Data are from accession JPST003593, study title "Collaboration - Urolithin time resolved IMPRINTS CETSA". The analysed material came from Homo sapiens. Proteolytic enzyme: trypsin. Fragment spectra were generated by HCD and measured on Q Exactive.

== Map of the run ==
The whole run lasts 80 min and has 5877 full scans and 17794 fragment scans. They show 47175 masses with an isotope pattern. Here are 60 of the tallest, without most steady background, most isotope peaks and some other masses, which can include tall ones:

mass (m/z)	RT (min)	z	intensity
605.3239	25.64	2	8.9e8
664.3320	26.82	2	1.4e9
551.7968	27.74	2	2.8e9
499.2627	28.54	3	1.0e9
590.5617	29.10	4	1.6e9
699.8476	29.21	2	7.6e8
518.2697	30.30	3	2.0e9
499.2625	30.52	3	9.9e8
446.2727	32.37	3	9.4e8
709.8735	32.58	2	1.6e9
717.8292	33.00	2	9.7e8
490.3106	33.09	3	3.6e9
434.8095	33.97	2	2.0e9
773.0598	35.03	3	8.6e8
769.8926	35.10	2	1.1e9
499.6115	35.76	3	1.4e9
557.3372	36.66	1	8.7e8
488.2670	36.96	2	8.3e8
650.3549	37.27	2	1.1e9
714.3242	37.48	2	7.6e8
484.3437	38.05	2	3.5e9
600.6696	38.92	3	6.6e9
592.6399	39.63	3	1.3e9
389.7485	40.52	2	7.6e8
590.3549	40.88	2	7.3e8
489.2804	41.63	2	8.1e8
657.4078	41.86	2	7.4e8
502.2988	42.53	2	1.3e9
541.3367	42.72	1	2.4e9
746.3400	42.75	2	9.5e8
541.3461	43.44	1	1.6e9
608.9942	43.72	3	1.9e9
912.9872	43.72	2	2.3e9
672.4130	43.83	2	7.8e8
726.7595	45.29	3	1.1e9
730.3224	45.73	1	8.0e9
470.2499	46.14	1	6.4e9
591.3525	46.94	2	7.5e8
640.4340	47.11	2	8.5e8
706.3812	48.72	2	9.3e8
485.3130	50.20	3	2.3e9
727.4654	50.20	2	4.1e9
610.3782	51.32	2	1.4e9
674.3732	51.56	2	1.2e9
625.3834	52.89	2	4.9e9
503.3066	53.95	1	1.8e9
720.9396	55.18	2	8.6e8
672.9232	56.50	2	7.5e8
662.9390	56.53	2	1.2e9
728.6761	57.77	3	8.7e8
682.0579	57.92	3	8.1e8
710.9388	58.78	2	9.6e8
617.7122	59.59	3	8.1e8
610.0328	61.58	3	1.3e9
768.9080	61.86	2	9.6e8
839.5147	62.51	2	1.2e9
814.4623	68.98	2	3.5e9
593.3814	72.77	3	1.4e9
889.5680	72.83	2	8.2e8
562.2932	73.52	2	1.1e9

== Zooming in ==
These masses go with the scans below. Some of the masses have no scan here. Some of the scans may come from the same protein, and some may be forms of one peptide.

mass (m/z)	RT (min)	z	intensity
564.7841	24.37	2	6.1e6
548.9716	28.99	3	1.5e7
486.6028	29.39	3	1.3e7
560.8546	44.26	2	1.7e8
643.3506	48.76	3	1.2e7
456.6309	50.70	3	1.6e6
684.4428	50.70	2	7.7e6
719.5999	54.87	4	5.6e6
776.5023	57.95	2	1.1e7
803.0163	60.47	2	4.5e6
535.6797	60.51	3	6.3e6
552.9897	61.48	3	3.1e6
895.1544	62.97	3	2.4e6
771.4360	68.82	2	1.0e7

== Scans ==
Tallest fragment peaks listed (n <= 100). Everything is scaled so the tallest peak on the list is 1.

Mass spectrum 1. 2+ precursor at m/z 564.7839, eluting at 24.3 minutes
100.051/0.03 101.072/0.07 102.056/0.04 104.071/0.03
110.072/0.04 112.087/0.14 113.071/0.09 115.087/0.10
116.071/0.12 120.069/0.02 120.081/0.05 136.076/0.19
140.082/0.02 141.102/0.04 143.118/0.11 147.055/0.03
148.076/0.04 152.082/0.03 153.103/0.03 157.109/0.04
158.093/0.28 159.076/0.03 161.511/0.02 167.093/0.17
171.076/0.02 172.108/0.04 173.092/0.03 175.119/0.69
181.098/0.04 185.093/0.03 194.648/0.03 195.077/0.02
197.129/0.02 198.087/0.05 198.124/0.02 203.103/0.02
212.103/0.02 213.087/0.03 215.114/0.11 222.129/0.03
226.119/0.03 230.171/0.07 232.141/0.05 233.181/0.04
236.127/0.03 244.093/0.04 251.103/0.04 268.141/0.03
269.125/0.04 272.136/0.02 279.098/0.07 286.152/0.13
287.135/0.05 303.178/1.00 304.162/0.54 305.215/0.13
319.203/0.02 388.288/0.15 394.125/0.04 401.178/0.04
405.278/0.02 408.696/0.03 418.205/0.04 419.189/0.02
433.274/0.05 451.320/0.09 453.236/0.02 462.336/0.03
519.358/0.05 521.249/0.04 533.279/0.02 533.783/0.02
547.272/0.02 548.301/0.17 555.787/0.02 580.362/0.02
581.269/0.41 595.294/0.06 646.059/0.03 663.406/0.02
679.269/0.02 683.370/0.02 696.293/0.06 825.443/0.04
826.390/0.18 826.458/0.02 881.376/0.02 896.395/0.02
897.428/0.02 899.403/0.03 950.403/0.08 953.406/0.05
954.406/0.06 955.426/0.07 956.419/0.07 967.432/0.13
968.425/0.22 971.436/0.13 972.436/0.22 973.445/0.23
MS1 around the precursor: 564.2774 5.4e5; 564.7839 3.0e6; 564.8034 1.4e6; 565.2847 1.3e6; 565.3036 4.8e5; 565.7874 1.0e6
Peptide call: (+304.21)-QDYDAGR - 0.99
Peak annotations: 303.178 y3 | 175.119 y1 | 581.269 y5 | 158.093 y1-17 | 136.076 imm Y | 826.390 b4 | 548.301 b2 | 112.087 imm R-17 | 305.215 whole tag | 286.152 y3-17 | 215.114 y2-17 | 101.072 imm Q | 279.098 DY internal | 696.293 y6 | 232.141 y2 | 433.274 b1 | 251.103 DY-28 internal | 244.093 DAG internal | 401.178 y4-17 | 418.205 y4 | 157.109 y1-18 | 394.125 DYD internal | 679.269 y6-17 | 897.428 b5 | 405.278 a1 | 683.370 a3

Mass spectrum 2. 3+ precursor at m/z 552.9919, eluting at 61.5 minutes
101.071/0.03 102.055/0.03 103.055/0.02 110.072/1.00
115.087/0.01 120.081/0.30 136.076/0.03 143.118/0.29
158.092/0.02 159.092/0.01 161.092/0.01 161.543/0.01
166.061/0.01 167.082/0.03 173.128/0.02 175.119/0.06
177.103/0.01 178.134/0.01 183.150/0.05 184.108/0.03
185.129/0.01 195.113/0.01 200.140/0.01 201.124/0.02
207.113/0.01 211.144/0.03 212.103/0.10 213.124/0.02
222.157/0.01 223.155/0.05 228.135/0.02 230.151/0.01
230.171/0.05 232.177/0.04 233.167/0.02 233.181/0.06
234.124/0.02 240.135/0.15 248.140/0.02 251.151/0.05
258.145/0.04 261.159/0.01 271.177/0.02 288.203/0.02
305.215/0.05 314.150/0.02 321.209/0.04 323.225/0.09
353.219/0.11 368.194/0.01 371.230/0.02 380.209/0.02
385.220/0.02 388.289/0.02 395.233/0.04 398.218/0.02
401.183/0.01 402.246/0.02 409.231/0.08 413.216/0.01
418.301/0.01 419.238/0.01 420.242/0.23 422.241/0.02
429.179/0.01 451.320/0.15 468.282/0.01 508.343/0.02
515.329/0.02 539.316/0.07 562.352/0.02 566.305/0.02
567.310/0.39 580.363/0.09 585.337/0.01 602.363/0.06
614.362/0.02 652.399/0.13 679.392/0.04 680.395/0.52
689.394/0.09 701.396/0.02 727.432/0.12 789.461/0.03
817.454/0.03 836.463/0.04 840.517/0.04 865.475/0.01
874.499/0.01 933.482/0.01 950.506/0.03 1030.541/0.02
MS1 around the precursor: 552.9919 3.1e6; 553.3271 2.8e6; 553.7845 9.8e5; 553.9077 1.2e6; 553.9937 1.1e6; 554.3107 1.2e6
Peptide call: (+304.21)-DFLHLFEK(+304.21) - 0.99
Peak annotations: 110.072 imm H | 680.395 b3 | 567.310 b2 | 120.081 imm F | 420.242 b1 | 451.320 y1 | 652.399 a3 | 727.432 y3 | 580.363 y2 | 409.231 b4^2 | 305.215 whole tag | 251.151 LH internal | 223.155 LH-28 internal | 840.517 y4 | 817.454 b4 | 789.461 a4 | 102.055 imm E | 398.218 FLH internal | 233.167 FL-28 internal | 562.352 y2-18 | 261.159 FL internal

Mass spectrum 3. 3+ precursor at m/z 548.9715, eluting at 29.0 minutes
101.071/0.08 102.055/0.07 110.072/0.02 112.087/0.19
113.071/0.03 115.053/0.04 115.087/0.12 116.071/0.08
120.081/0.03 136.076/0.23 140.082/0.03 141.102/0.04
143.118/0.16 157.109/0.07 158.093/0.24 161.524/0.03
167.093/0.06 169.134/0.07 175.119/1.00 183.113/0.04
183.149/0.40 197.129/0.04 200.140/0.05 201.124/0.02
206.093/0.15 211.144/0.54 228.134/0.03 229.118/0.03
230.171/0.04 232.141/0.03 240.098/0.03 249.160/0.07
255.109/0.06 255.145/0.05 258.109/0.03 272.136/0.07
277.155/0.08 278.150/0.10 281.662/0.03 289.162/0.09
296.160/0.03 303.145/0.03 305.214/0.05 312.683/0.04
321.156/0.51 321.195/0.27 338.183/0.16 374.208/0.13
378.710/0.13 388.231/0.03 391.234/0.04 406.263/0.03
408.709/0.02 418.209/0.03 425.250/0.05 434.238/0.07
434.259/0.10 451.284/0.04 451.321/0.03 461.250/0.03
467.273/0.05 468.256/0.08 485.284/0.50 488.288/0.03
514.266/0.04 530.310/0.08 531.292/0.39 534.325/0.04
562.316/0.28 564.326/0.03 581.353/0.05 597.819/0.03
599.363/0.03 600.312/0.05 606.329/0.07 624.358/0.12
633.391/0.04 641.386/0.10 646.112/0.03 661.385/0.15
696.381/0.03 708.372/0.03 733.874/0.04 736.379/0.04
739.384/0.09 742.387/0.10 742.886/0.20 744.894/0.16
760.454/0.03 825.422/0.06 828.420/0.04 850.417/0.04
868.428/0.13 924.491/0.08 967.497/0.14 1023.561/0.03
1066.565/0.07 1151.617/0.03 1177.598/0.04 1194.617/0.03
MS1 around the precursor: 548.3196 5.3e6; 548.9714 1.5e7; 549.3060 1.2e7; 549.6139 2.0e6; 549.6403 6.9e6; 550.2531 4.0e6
Peptide call: (+304.21)-EQVVEDRPVGGR - 0.99
Peak annotations: 175.119 y1 | 485.284 y5 | 562.316 b2 | 321.195 y6^2 | 158.093 y1-17 | 112.087 imm R-17 | 661.385 b3 | 967.497 y9-17 | 378.710 y7^2 | 868.428 y8-17 | 624.358 y6-17 | 641.386 y6 | 434.259 b1 | 289.162 y3 | 739.384 y7-17 | 468.256 y5-17 | 101.071 imm Q | 606.329 y11^2 | 272.136 y3-17 | 102.055 imm E | 157.109 y1-18 | 1066.565 y10-17 | 305.214 whole tag | 633.391 a3 | 312.683 y6-17^2 | 534.325 a2 | 1194.617 y11-17 | 760.454 b4 | 406.263 a1 | 597.819 y11-17^2 | 388.231 y4 | 232.141 y2

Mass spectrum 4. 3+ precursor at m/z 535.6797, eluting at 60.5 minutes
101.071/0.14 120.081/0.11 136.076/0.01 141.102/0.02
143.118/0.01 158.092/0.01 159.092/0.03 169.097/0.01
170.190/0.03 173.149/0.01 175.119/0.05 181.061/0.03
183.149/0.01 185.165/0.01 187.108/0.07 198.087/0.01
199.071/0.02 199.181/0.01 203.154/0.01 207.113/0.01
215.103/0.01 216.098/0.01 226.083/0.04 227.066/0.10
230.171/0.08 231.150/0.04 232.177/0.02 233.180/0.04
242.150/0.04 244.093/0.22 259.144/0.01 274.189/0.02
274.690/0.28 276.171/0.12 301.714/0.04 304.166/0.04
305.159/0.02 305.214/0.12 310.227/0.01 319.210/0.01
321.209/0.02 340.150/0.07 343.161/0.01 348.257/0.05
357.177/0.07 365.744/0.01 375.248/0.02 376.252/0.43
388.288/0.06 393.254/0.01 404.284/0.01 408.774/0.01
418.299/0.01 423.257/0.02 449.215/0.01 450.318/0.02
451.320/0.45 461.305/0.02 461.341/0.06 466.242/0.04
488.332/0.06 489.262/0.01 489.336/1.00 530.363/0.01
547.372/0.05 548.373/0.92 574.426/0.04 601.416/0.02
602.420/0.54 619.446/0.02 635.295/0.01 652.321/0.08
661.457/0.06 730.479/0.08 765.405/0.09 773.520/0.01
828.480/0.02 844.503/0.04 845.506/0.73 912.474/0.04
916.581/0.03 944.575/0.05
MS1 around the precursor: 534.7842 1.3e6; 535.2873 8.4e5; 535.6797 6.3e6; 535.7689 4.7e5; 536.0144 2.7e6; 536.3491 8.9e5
Peptide call: (+304.21)-ALLQDVLPK(+304.21) - 0.99
Peak annotations: 489.336 b2 | 548.373 y2 | 845.506 b5 | 602.420 b3 | 451.320 y1 | 376.252 b1 | 274.690 y2^2 | 244.093 QD internal | 101.071 imm Q | 305.214 whole tag | 730.479 b4 | 187.108 DV-28 internal | 357.177 LQD internal | 461.341 a2 | 661.457 y3 | 348.257 a1 | 944.575 b6 | 574.426 a3 | 242.150 LQ internal | 916.581 a6 | 828.480 b5-17 | 216.098 QD-28 internal | 530.363 y2-18 | 215.103 DV internal | 343.161 QDV internal

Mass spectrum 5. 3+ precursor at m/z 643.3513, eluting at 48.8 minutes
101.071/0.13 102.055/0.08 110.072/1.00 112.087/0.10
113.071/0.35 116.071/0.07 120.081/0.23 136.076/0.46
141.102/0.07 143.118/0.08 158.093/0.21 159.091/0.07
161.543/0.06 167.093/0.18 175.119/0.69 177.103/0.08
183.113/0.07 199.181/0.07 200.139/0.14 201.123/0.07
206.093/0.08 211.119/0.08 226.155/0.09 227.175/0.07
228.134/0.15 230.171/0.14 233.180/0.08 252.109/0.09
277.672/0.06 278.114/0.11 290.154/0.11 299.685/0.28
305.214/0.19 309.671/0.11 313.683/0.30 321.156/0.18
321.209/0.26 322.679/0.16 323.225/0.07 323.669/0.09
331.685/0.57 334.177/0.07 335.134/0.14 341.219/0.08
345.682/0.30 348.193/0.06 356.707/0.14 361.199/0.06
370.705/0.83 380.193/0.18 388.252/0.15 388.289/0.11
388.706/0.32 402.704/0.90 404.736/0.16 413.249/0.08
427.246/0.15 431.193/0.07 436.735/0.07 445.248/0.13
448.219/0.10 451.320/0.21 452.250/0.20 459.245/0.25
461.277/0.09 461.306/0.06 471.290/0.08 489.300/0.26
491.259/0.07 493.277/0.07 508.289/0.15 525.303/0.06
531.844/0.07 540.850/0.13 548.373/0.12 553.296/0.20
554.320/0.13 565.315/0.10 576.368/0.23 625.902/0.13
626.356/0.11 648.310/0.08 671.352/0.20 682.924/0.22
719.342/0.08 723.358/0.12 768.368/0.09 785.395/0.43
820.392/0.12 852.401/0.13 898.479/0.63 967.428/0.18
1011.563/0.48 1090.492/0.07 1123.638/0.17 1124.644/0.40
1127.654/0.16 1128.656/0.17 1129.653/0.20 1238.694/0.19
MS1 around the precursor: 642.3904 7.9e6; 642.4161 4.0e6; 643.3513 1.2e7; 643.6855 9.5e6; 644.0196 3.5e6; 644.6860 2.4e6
Peptide call: (+304.21)-M(+15.99)THNLLLNYGLYR - 0.99
Peak annotations: 110.072 imm H | 402.704 b4^2 | 175.119 y1 | 898.479 y7 | 1011.563 y8 | 136.076 imm Y | 785.395 y6 | 1124.644 y9 | 345.682 b3^2 | 489.300 b2-64 | 459.245 b5^2 | 158.093 y1-17 | 553.296 b2 | 452.250 b1 | 671.352 y5 | 305.214 whole tag | 1238.694 y10 | 321.156 y2-17 | 508.289 y4 | 335.134 NYG internal | 554.320 y9-17^2 | 626.356 b3-64 | 448.219 LNYG internal | 112.087 imm R-17 | 768.368 y6-17 | 341.219 NLL internal | 491.259 y4-17 | 334.177 YGL internal | 525.303 a2

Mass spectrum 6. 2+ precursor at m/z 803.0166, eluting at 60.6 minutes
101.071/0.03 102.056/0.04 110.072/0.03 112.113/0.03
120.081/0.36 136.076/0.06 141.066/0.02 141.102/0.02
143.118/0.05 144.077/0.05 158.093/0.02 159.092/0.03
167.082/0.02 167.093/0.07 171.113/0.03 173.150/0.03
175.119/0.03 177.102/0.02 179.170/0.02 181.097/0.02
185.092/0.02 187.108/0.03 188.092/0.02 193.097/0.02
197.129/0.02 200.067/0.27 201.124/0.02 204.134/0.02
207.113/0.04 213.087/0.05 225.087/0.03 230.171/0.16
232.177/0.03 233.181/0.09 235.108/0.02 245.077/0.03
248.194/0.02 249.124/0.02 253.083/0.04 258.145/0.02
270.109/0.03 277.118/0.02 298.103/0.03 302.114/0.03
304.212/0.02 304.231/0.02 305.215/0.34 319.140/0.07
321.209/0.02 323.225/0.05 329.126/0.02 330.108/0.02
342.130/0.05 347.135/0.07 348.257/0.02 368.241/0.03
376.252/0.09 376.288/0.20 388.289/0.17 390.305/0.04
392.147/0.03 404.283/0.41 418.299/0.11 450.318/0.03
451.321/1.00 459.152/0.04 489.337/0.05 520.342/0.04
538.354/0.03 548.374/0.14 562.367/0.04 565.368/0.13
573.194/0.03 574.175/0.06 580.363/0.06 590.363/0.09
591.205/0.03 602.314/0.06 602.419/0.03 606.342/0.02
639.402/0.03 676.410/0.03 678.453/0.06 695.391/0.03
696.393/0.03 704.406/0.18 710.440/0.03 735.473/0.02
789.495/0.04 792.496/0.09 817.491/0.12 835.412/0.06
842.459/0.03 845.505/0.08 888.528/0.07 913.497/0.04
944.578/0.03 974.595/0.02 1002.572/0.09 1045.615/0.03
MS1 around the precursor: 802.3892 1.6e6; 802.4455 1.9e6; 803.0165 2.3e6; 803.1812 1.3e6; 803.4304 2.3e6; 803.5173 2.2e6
Same neutral mass as scan 4, at another charge and at about the same time. The peaks in common include scan 4's b1, b2, b3, b5, b6, y1 and y2.
Peptide call: (+304.21)-ALLQDVLPK(+304.21) - 0.98
Peak annotations: 451.321 y1 | 305.215 whole tag | 548.374 y2 | 376.252 b1 | 845.505 b5 | 489.337 b2 | 602.419 b3 | 944.578 b6 | 101.071 imm Q | 348.257 a1

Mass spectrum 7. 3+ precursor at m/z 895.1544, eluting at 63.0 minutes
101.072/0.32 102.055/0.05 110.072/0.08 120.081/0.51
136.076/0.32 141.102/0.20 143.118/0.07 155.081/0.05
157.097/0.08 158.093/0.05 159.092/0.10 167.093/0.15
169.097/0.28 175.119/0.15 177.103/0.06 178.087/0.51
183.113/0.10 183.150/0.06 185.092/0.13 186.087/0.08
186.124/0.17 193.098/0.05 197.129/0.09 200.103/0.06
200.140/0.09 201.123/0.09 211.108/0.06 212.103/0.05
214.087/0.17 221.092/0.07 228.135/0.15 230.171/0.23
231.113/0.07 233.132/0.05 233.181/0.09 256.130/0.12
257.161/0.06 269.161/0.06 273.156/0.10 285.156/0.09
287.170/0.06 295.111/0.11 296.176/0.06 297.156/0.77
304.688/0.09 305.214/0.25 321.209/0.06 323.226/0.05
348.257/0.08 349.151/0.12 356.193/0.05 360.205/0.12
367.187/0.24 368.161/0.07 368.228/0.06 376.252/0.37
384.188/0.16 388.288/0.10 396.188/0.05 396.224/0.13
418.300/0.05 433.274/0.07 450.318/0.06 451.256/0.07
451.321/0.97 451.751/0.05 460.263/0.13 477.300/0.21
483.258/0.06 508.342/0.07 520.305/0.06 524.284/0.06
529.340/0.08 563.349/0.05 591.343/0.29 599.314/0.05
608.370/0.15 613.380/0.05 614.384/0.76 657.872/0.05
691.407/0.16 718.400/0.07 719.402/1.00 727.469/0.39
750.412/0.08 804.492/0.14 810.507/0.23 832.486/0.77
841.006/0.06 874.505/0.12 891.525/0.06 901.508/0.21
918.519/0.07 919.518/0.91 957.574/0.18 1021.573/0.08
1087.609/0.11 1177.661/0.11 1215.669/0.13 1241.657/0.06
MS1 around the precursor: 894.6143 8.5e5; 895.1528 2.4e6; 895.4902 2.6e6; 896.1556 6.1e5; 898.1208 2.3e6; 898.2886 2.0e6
Peptide call: (+304.21)-ATNQISPAQVQGYFM(+15.99)LYK(+304.21) - 0.99
Peak annotations: 719.402 b4 | 451.321 y1 | 919.518 b6 | 832.486 b5 | 297.156 PAQ internal | 614.384 y2 | 120.081 imm F | 727.469 y3 | 376.252 b1 | 136.076 imm Y | 101.072 imm Q | 591.343 b3 | 169.097 PA internal | 305.214 whole tag | 810.507 y4-64 | 901.508 b6-18 | 477.300 b2 | 141.102 PA-28 internal | 957.574 y5-64 | 691.407 a4 | 384.188 SPAQ internal | 228.135 QV internal | 804.492 a5 | 185.092 SP internal | 396.224 PAQV internal | 1215.669 b9 | 256.130 SPA internal | 349.151 QGY internal | 874.505 y4 | 295.111 FM(+15.99) internal | 1177.661 y7-64 | 1087.609 b8 | 183.113 IS-18 internal | 285.156 VQG internal | 200.140 QV-28 internal | 201.123 IS internal | 186.087 QG internal | 157.097 SP-28 internal | 348.257 a1 | 1021.573 y5 | 221.092 GY internal | 368.161 GYF internal | 200.103 AQ internal | 891.525 a6 | 524.284 PAQVQ internal | 1241.657 y7 | 193.098 GY-28 internal | 356.193 NQI internal | 158.093 QG-28 internal | 563.349 a3

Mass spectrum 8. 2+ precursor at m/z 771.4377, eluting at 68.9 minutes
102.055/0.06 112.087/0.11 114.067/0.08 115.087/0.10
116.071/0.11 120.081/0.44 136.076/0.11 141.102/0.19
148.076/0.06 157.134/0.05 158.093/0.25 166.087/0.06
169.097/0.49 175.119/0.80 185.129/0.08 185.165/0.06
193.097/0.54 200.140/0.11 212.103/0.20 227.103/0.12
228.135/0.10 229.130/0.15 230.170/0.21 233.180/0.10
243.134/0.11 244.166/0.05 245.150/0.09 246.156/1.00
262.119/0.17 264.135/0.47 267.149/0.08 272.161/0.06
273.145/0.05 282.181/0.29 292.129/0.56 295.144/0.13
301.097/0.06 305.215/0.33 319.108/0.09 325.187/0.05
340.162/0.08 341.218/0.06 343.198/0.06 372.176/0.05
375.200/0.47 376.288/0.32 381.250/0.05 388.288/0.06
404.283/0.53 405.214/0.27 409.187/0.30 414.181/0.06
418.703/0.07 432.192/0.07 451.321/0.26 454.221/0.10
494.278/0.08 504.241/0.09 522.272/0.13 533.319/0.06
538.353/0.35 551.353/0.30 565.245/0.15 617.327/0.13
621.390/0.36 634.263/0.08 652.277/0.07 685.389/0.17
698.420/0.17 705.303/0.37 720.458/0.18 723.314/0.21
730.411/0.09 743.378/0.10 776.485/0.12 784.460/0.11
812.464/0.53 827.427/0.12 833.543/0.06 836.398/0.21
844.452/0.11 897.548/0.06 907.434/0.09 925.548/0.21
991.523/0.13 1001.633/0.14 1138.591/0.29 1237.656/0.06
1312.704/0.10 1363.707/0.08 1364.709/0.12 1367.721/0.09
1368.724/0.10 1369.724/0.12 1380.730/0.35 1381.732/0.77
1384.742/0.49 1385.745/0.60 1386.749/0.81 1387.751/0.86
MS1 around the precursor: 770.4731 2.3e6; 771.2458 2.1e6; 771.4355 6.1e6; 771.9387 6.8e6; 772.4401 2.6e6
Peptide call: (+304.21)-VFFNILEEAR - 0.99
Peak annotations: 246.156 y2 | 175.119 y1 | 404.283 b1 | 812.464 b4 | 375.200 y3 | 120.081 imm F | 305.215 whole tag | 376.288 a1 | 551.353 b2 | 409.187 FFN internal | 1138.591 y9 | 158.093 y1-17 | 925.548 b5 | 698.420 b3 | 229.130 y2-17 | 617.327 y5 | 522.272 FFNI internal | 991.523 y8 | 827.427 y7-17 | 112.087 imm R-17 | 844.452 y7 | 504.241 y4 | 730.411 y6 | 897.548 a5 | 341.218 NIL internal | 102.055 imm E | 372.176 LEE internal

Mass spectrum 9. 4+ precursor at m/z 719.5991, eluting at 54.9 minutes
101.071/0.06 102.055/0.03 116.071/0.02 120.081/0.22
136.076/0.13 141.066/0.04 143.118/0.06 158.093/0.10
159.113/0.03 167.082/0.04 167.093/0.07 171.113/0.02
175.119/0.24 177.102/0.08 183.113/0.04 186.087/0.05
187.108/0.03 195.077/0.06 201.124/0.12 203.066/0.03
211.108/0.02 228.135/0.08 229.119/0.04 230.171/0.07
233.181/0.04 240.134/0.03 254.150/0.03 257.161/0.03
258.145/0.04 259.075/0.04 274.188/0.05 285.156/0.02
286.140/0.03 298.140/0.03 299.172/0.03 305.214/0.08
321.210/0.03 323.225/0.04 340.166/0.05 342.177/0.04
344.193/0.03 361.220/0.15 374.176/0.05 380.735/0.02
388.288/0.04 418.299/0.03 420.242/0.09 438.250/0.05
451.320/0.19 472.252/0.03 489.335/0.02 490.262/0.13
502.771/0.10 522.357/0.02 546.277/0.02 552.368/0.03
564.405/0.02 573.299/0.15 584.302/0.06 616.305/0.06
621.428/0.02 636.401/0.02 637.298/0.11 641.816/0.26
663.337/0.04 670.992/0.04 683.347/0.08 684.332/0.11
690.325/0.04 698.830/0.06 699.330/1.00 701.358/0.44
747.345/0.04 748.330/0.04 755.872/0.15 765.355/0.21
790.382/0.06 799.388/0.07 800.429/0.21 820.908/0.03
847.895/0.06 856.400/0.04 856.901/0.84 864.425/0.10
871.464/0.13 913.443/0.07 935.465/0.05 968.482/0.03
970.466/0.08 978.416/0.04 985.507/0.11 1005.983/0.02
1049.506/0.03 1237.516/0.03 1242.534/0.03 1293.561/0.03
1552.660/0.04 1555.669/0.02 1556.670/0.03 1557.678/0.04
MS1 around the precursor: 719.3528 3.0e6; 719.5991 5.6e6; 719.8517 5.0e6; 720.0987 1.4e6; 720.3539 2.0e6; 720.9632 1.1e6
Peptide call: (+304.21)-DALRDEYDDLSDLNAVQM(+15.99)ESVR selected as M+1 - 0.99
Peak annotations: 699.330 b9^2 | 856.901 b12^2 | 701.358 y6-64 | 641.816 b8^2 | 175.119 y1 | 800.429 y7-64 | 765.355 y6 | 361.220 y3 | 573.299 y5-64 | 755.872 b10^2 | 490.262 y4 | 871.464 y8-64 | 136.076 imm Y | 201.124 LS internal | 985.507 y9-64 | 637.298 y5 | 158.093 y1-17 | 864.425 y7 | 502.771 b6^2 | 420.242 b1 | 228.135 LN internal | 970.466 b14^2 | 305.214 whole tag | 799.388 b11^2 | 913.443 b13^2 | 101.071 imm Q | 847.895 b12-18^2 | 790.382 b11-18^2 | 143.118 AV-28 internal | 584.302 b7^2 | 438.250 b5^2 | 935.465 y8 | 186.087 NA internal | 374.176 y6-18^2 | 274.188 y2 | 183.113 LS-18 internal | 229.119 DL internal | 690.325 b9-18^2 | 748.330 y6-17 | 747.345 y6-18 | 1049.506 y9 | 472.252 y4-18 | 299.172 LNA internal | 187.108 SV internal | 203.066 SD internal | 159.113 SV-28 internal | 102.055 imm E | 344.193 y3-17 | 257.161 y2-17 | 1005.983 b15^2 | 285.156 NAV internal | 380.735 b4^2 | 171.113 AV internal

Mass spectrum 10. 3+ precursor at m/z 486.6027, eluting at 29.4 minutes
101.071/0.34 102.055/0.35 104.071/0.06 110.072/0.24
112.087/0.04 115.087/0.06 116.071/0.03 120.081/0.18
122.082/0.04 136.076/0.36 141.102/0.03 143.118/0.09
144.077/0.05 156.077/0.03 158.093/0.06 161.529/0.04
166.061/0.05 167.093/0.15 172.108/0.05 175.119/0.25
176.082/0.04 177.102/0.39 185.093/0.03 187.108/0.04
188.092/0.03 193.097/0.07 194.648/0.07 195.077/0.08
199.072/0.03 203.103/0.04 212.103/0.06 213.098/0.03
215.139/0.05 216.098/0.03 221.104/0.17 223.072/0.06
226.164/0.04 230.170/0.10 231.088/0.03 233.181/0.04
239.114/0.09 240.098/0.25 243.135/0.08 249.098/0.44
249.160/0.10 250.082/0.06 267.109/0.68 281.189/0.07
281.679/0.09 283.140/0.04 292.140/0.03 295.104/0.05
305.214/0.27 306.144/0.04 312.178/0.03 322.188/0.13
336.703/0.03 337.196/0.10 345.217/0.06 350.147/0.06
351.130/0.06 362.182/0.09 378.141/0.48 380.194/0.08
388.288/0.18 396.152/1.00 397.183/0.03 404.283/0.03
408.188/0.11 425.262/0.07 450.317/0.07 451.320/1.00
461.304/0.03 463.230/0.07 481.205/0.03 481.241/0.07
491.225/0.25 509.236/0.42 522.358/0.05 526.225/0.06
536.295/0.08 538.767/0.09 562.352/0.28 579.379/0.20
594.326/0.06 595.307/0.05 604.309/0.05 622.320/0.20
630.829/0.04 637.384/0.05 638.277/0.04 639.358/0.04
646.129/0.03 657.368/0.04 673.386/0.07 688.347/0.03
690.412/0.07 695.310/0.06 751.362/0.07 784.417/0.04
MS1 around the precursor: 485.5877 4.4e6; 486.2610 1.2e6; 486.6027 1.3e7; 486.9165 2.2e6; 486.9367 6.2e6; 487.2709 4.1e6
Peptide call: EHELLEQQK(+304.21) - 0.99
Peak annotations: 396.152 b3 | 451.320 y1 | 267.109 b2 | 378.141 b3-18 | 249.098 b2-18 | 509.236 b4 | 102.055 a1 | 101.071 imm Q | 562.352 y2-17 | 305.214 whole tag | 491.225 b4-18 | 110.072 imm H | 579.379 y2 | 622.320 b5 | 362.182 HEL-18 internal | 239.114 a2 | 281.679 y2-17^2 | 380.194 HEL internal | 243.135 EL internal | 690.412 y3-17 | 481.241 a4 | 751.362 b6 | 594.326 a5 | 604.309 b5-18 | 215.139 EL-28 internal | 226.164 y1^2

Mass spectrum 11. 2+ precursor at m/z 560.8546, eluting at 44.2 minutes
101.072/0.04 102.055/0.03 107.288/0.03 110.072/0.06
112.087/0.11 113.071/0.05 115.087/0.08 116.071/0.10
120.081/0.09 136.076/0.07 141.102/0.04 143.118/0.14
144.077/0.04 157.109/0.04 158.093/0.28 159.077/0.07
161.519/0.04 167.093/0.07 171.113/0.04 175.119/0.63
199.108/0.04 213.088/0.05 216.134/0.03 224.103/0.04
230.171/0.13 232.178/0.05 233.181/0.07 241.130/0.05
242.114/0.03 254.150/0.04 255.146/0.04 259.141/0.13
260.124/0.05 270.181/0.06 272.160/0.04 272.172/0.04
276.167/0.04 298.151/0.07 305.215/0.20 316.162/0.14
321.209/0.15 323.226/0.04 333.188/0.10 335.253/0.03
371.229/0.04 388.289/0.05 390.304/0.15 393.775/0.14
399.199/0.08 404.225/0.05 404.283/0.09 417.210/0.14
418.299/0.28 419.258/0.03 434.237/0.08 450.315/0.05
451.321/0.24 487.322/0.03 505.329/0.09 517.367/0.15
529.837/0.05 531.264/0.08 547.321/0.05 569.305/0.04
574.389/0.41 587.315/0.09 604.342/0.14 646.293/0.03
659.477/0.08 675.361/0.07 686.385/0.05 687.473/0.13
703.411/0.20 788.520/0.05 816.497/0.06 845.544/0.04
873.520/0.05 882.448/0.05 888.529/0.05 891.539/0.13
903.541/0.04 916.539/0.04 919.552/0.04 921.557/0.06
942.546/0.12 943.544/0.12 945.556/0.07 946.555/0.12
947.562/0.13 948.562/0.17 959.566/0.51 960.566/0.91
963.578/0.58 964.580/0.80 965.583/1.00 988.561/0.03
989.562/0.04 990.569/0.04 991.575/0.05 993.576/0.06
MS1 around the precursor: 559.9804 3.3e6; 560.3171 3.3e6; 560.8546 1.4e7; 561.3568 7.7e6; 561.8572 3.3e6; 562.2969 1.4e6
Peptide call: (+304.21)-LVGLTGTR - 0.99
Peak annotations: 175.119 y1 | 574.389 b3 | 418.299 b1 | 158.093 y1-17 | 703.411 y7 | 305.215 whole tag | 517.367 b2 | 390.304 a1 | 604.342 y6 | 417.210 y4-17 | 316.162 y3-17 | 259.141 y2-17 | 687.473 b4 | 112.087 imm R-17 | 333.188 y3 | 587.315 y6-17 | 659.477 a4 | 434.237 y4 | 270.181 VGL internal | 788.520 b5 | 686.385 y7-17 | 547.321 y5 | 260.124 TGT internal | 845.544 b6 | 272.160 GLT internal | 254.150 GLT-18 internal | 371.229 VGLT internal | 157.109 y1-18 | 276.167 y2 | 242.114 TGT-18 internal

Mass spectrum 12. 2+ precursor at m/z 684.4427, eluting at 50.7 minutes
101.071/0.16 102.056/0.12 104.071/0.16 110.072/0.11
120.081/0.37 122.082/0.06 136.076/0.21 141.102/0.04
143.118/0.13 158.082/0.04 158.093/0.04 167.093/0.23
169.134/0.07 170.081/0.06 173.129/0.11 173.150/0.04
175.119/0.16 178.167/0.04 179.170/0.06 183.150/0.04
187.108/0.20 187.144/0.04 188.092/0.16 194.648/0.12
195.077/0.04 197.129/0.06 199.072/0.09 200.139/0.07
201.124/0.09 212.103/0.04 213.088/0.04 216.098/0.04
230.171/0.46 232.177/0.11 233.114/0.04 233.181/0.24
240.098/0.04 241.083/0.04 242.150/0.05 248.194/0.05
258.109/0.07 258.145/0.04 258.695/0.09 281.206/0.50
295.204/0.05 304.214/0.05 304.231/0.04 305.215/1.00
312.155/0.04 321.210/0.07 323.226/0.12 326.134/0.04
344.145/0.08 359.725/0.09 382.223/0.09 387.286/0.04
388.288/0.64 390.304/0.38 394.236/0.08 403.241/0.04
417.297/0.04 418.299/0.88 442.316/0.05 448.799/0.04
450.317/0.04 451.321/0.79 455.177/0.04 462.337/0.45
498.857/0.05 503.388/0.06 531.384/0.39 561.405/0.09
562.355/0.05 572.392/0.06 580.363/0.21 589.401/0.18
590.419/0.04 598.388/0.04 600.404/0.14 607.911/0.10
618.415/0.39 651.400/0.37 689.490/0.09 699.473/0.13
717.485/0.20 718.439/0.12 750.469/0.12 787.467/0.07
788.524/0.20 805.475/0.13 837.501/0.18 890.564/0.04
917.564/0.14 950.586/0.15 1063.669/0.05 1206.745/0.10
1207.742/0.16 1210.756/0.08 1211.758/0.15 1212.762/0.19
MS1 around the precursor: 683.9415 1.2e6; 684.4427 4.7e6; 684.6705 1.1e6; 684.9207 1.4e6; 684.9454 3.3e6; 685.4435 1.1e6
Peptide call: (+304.21)-LLSVAEK(+304.21) - 0.99
Peak annotations: 305.215 whole tag | 418.299 b1 | 451.321 y1 | 531.384 b2 | 618.415 b3 | 390.304 a1 | 651.400 y3 | 580.363 y2 | 717.485 b4 | 788.524 b5 | 837.501 y5 | 950.586 y6 | 600.404 b3-18 | 917.564 b6 | 699.473 b4-18 | 102.056 imm E | 750.469 y4 | 689.490 a4 | 503.388 a2 | 562.355 y2-18 | 258.145 SVA internal | 590.419 a3

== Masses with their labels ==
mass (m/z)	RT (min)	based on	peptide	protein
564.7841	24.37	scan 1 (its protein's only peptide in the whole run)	(+304.21)-QDYDAGR	NCBP2 (rests on one peptide)
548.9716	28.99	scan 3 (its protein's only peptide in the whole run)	(+304.21)-EQVVEDRPVGGR	GOLM1 (rests on one peptide)
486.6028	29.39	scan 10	EHELLEQQK(+304.21)	SF3B2
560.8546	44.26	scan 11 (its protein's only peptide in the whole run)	(+304.21)-LVGLTGTR	SCO1 (rests on one peptide)
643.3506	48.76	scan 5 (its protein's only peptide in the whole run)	(+304.21)-M(+15.99)THNLLLNYGLYR	HDAC2 (or a close relative) (rests on one peptide)
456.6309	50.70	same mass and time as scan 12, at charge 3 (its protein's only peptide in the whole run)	(+304.21)-LLSVAEK(+304.21)	EDC3 (rests on one peptide)
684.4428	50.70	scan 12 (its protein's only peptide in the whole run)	(+304.21)-LLSVAEK(+304.21)	EDC3 (rests on one peptide)
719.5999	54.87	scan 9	(+304.21)-DALRDEYDDLSDLNAVQM(+15.99)ESVR selected as M+1	PGRMC2
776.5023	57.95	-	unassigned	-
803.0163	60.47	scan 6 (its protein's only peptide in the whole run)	(+304.21)-ALLQDVLPK(+304.21)	CHST14 (rests on one peptide)
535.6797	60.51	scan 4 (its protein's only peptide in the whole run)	(+304.21)-ALLQDVLPK(+304.21)	CHST14 (rests on one peptide)
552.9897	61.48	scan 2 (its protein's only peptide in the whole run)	(+304.21)-DFLHLFEK(+304.21)	GTPBP10 (rests on one peptide)
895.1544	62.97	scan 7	(+304.21)-ATNQISPAQVQGYFM(+15.99)LYK(+304.21)	BCS1L
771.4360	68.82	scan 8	(+304.21)-VFFNILEEAR	BCS1L

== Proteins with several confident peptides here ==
- Scans 7 and 8: 2 peptides of Mitochondrial chaperone BCS1 (BCS1L, Q9Y276). These scans cover residues 146-155 and 387-404 of its 419 residues.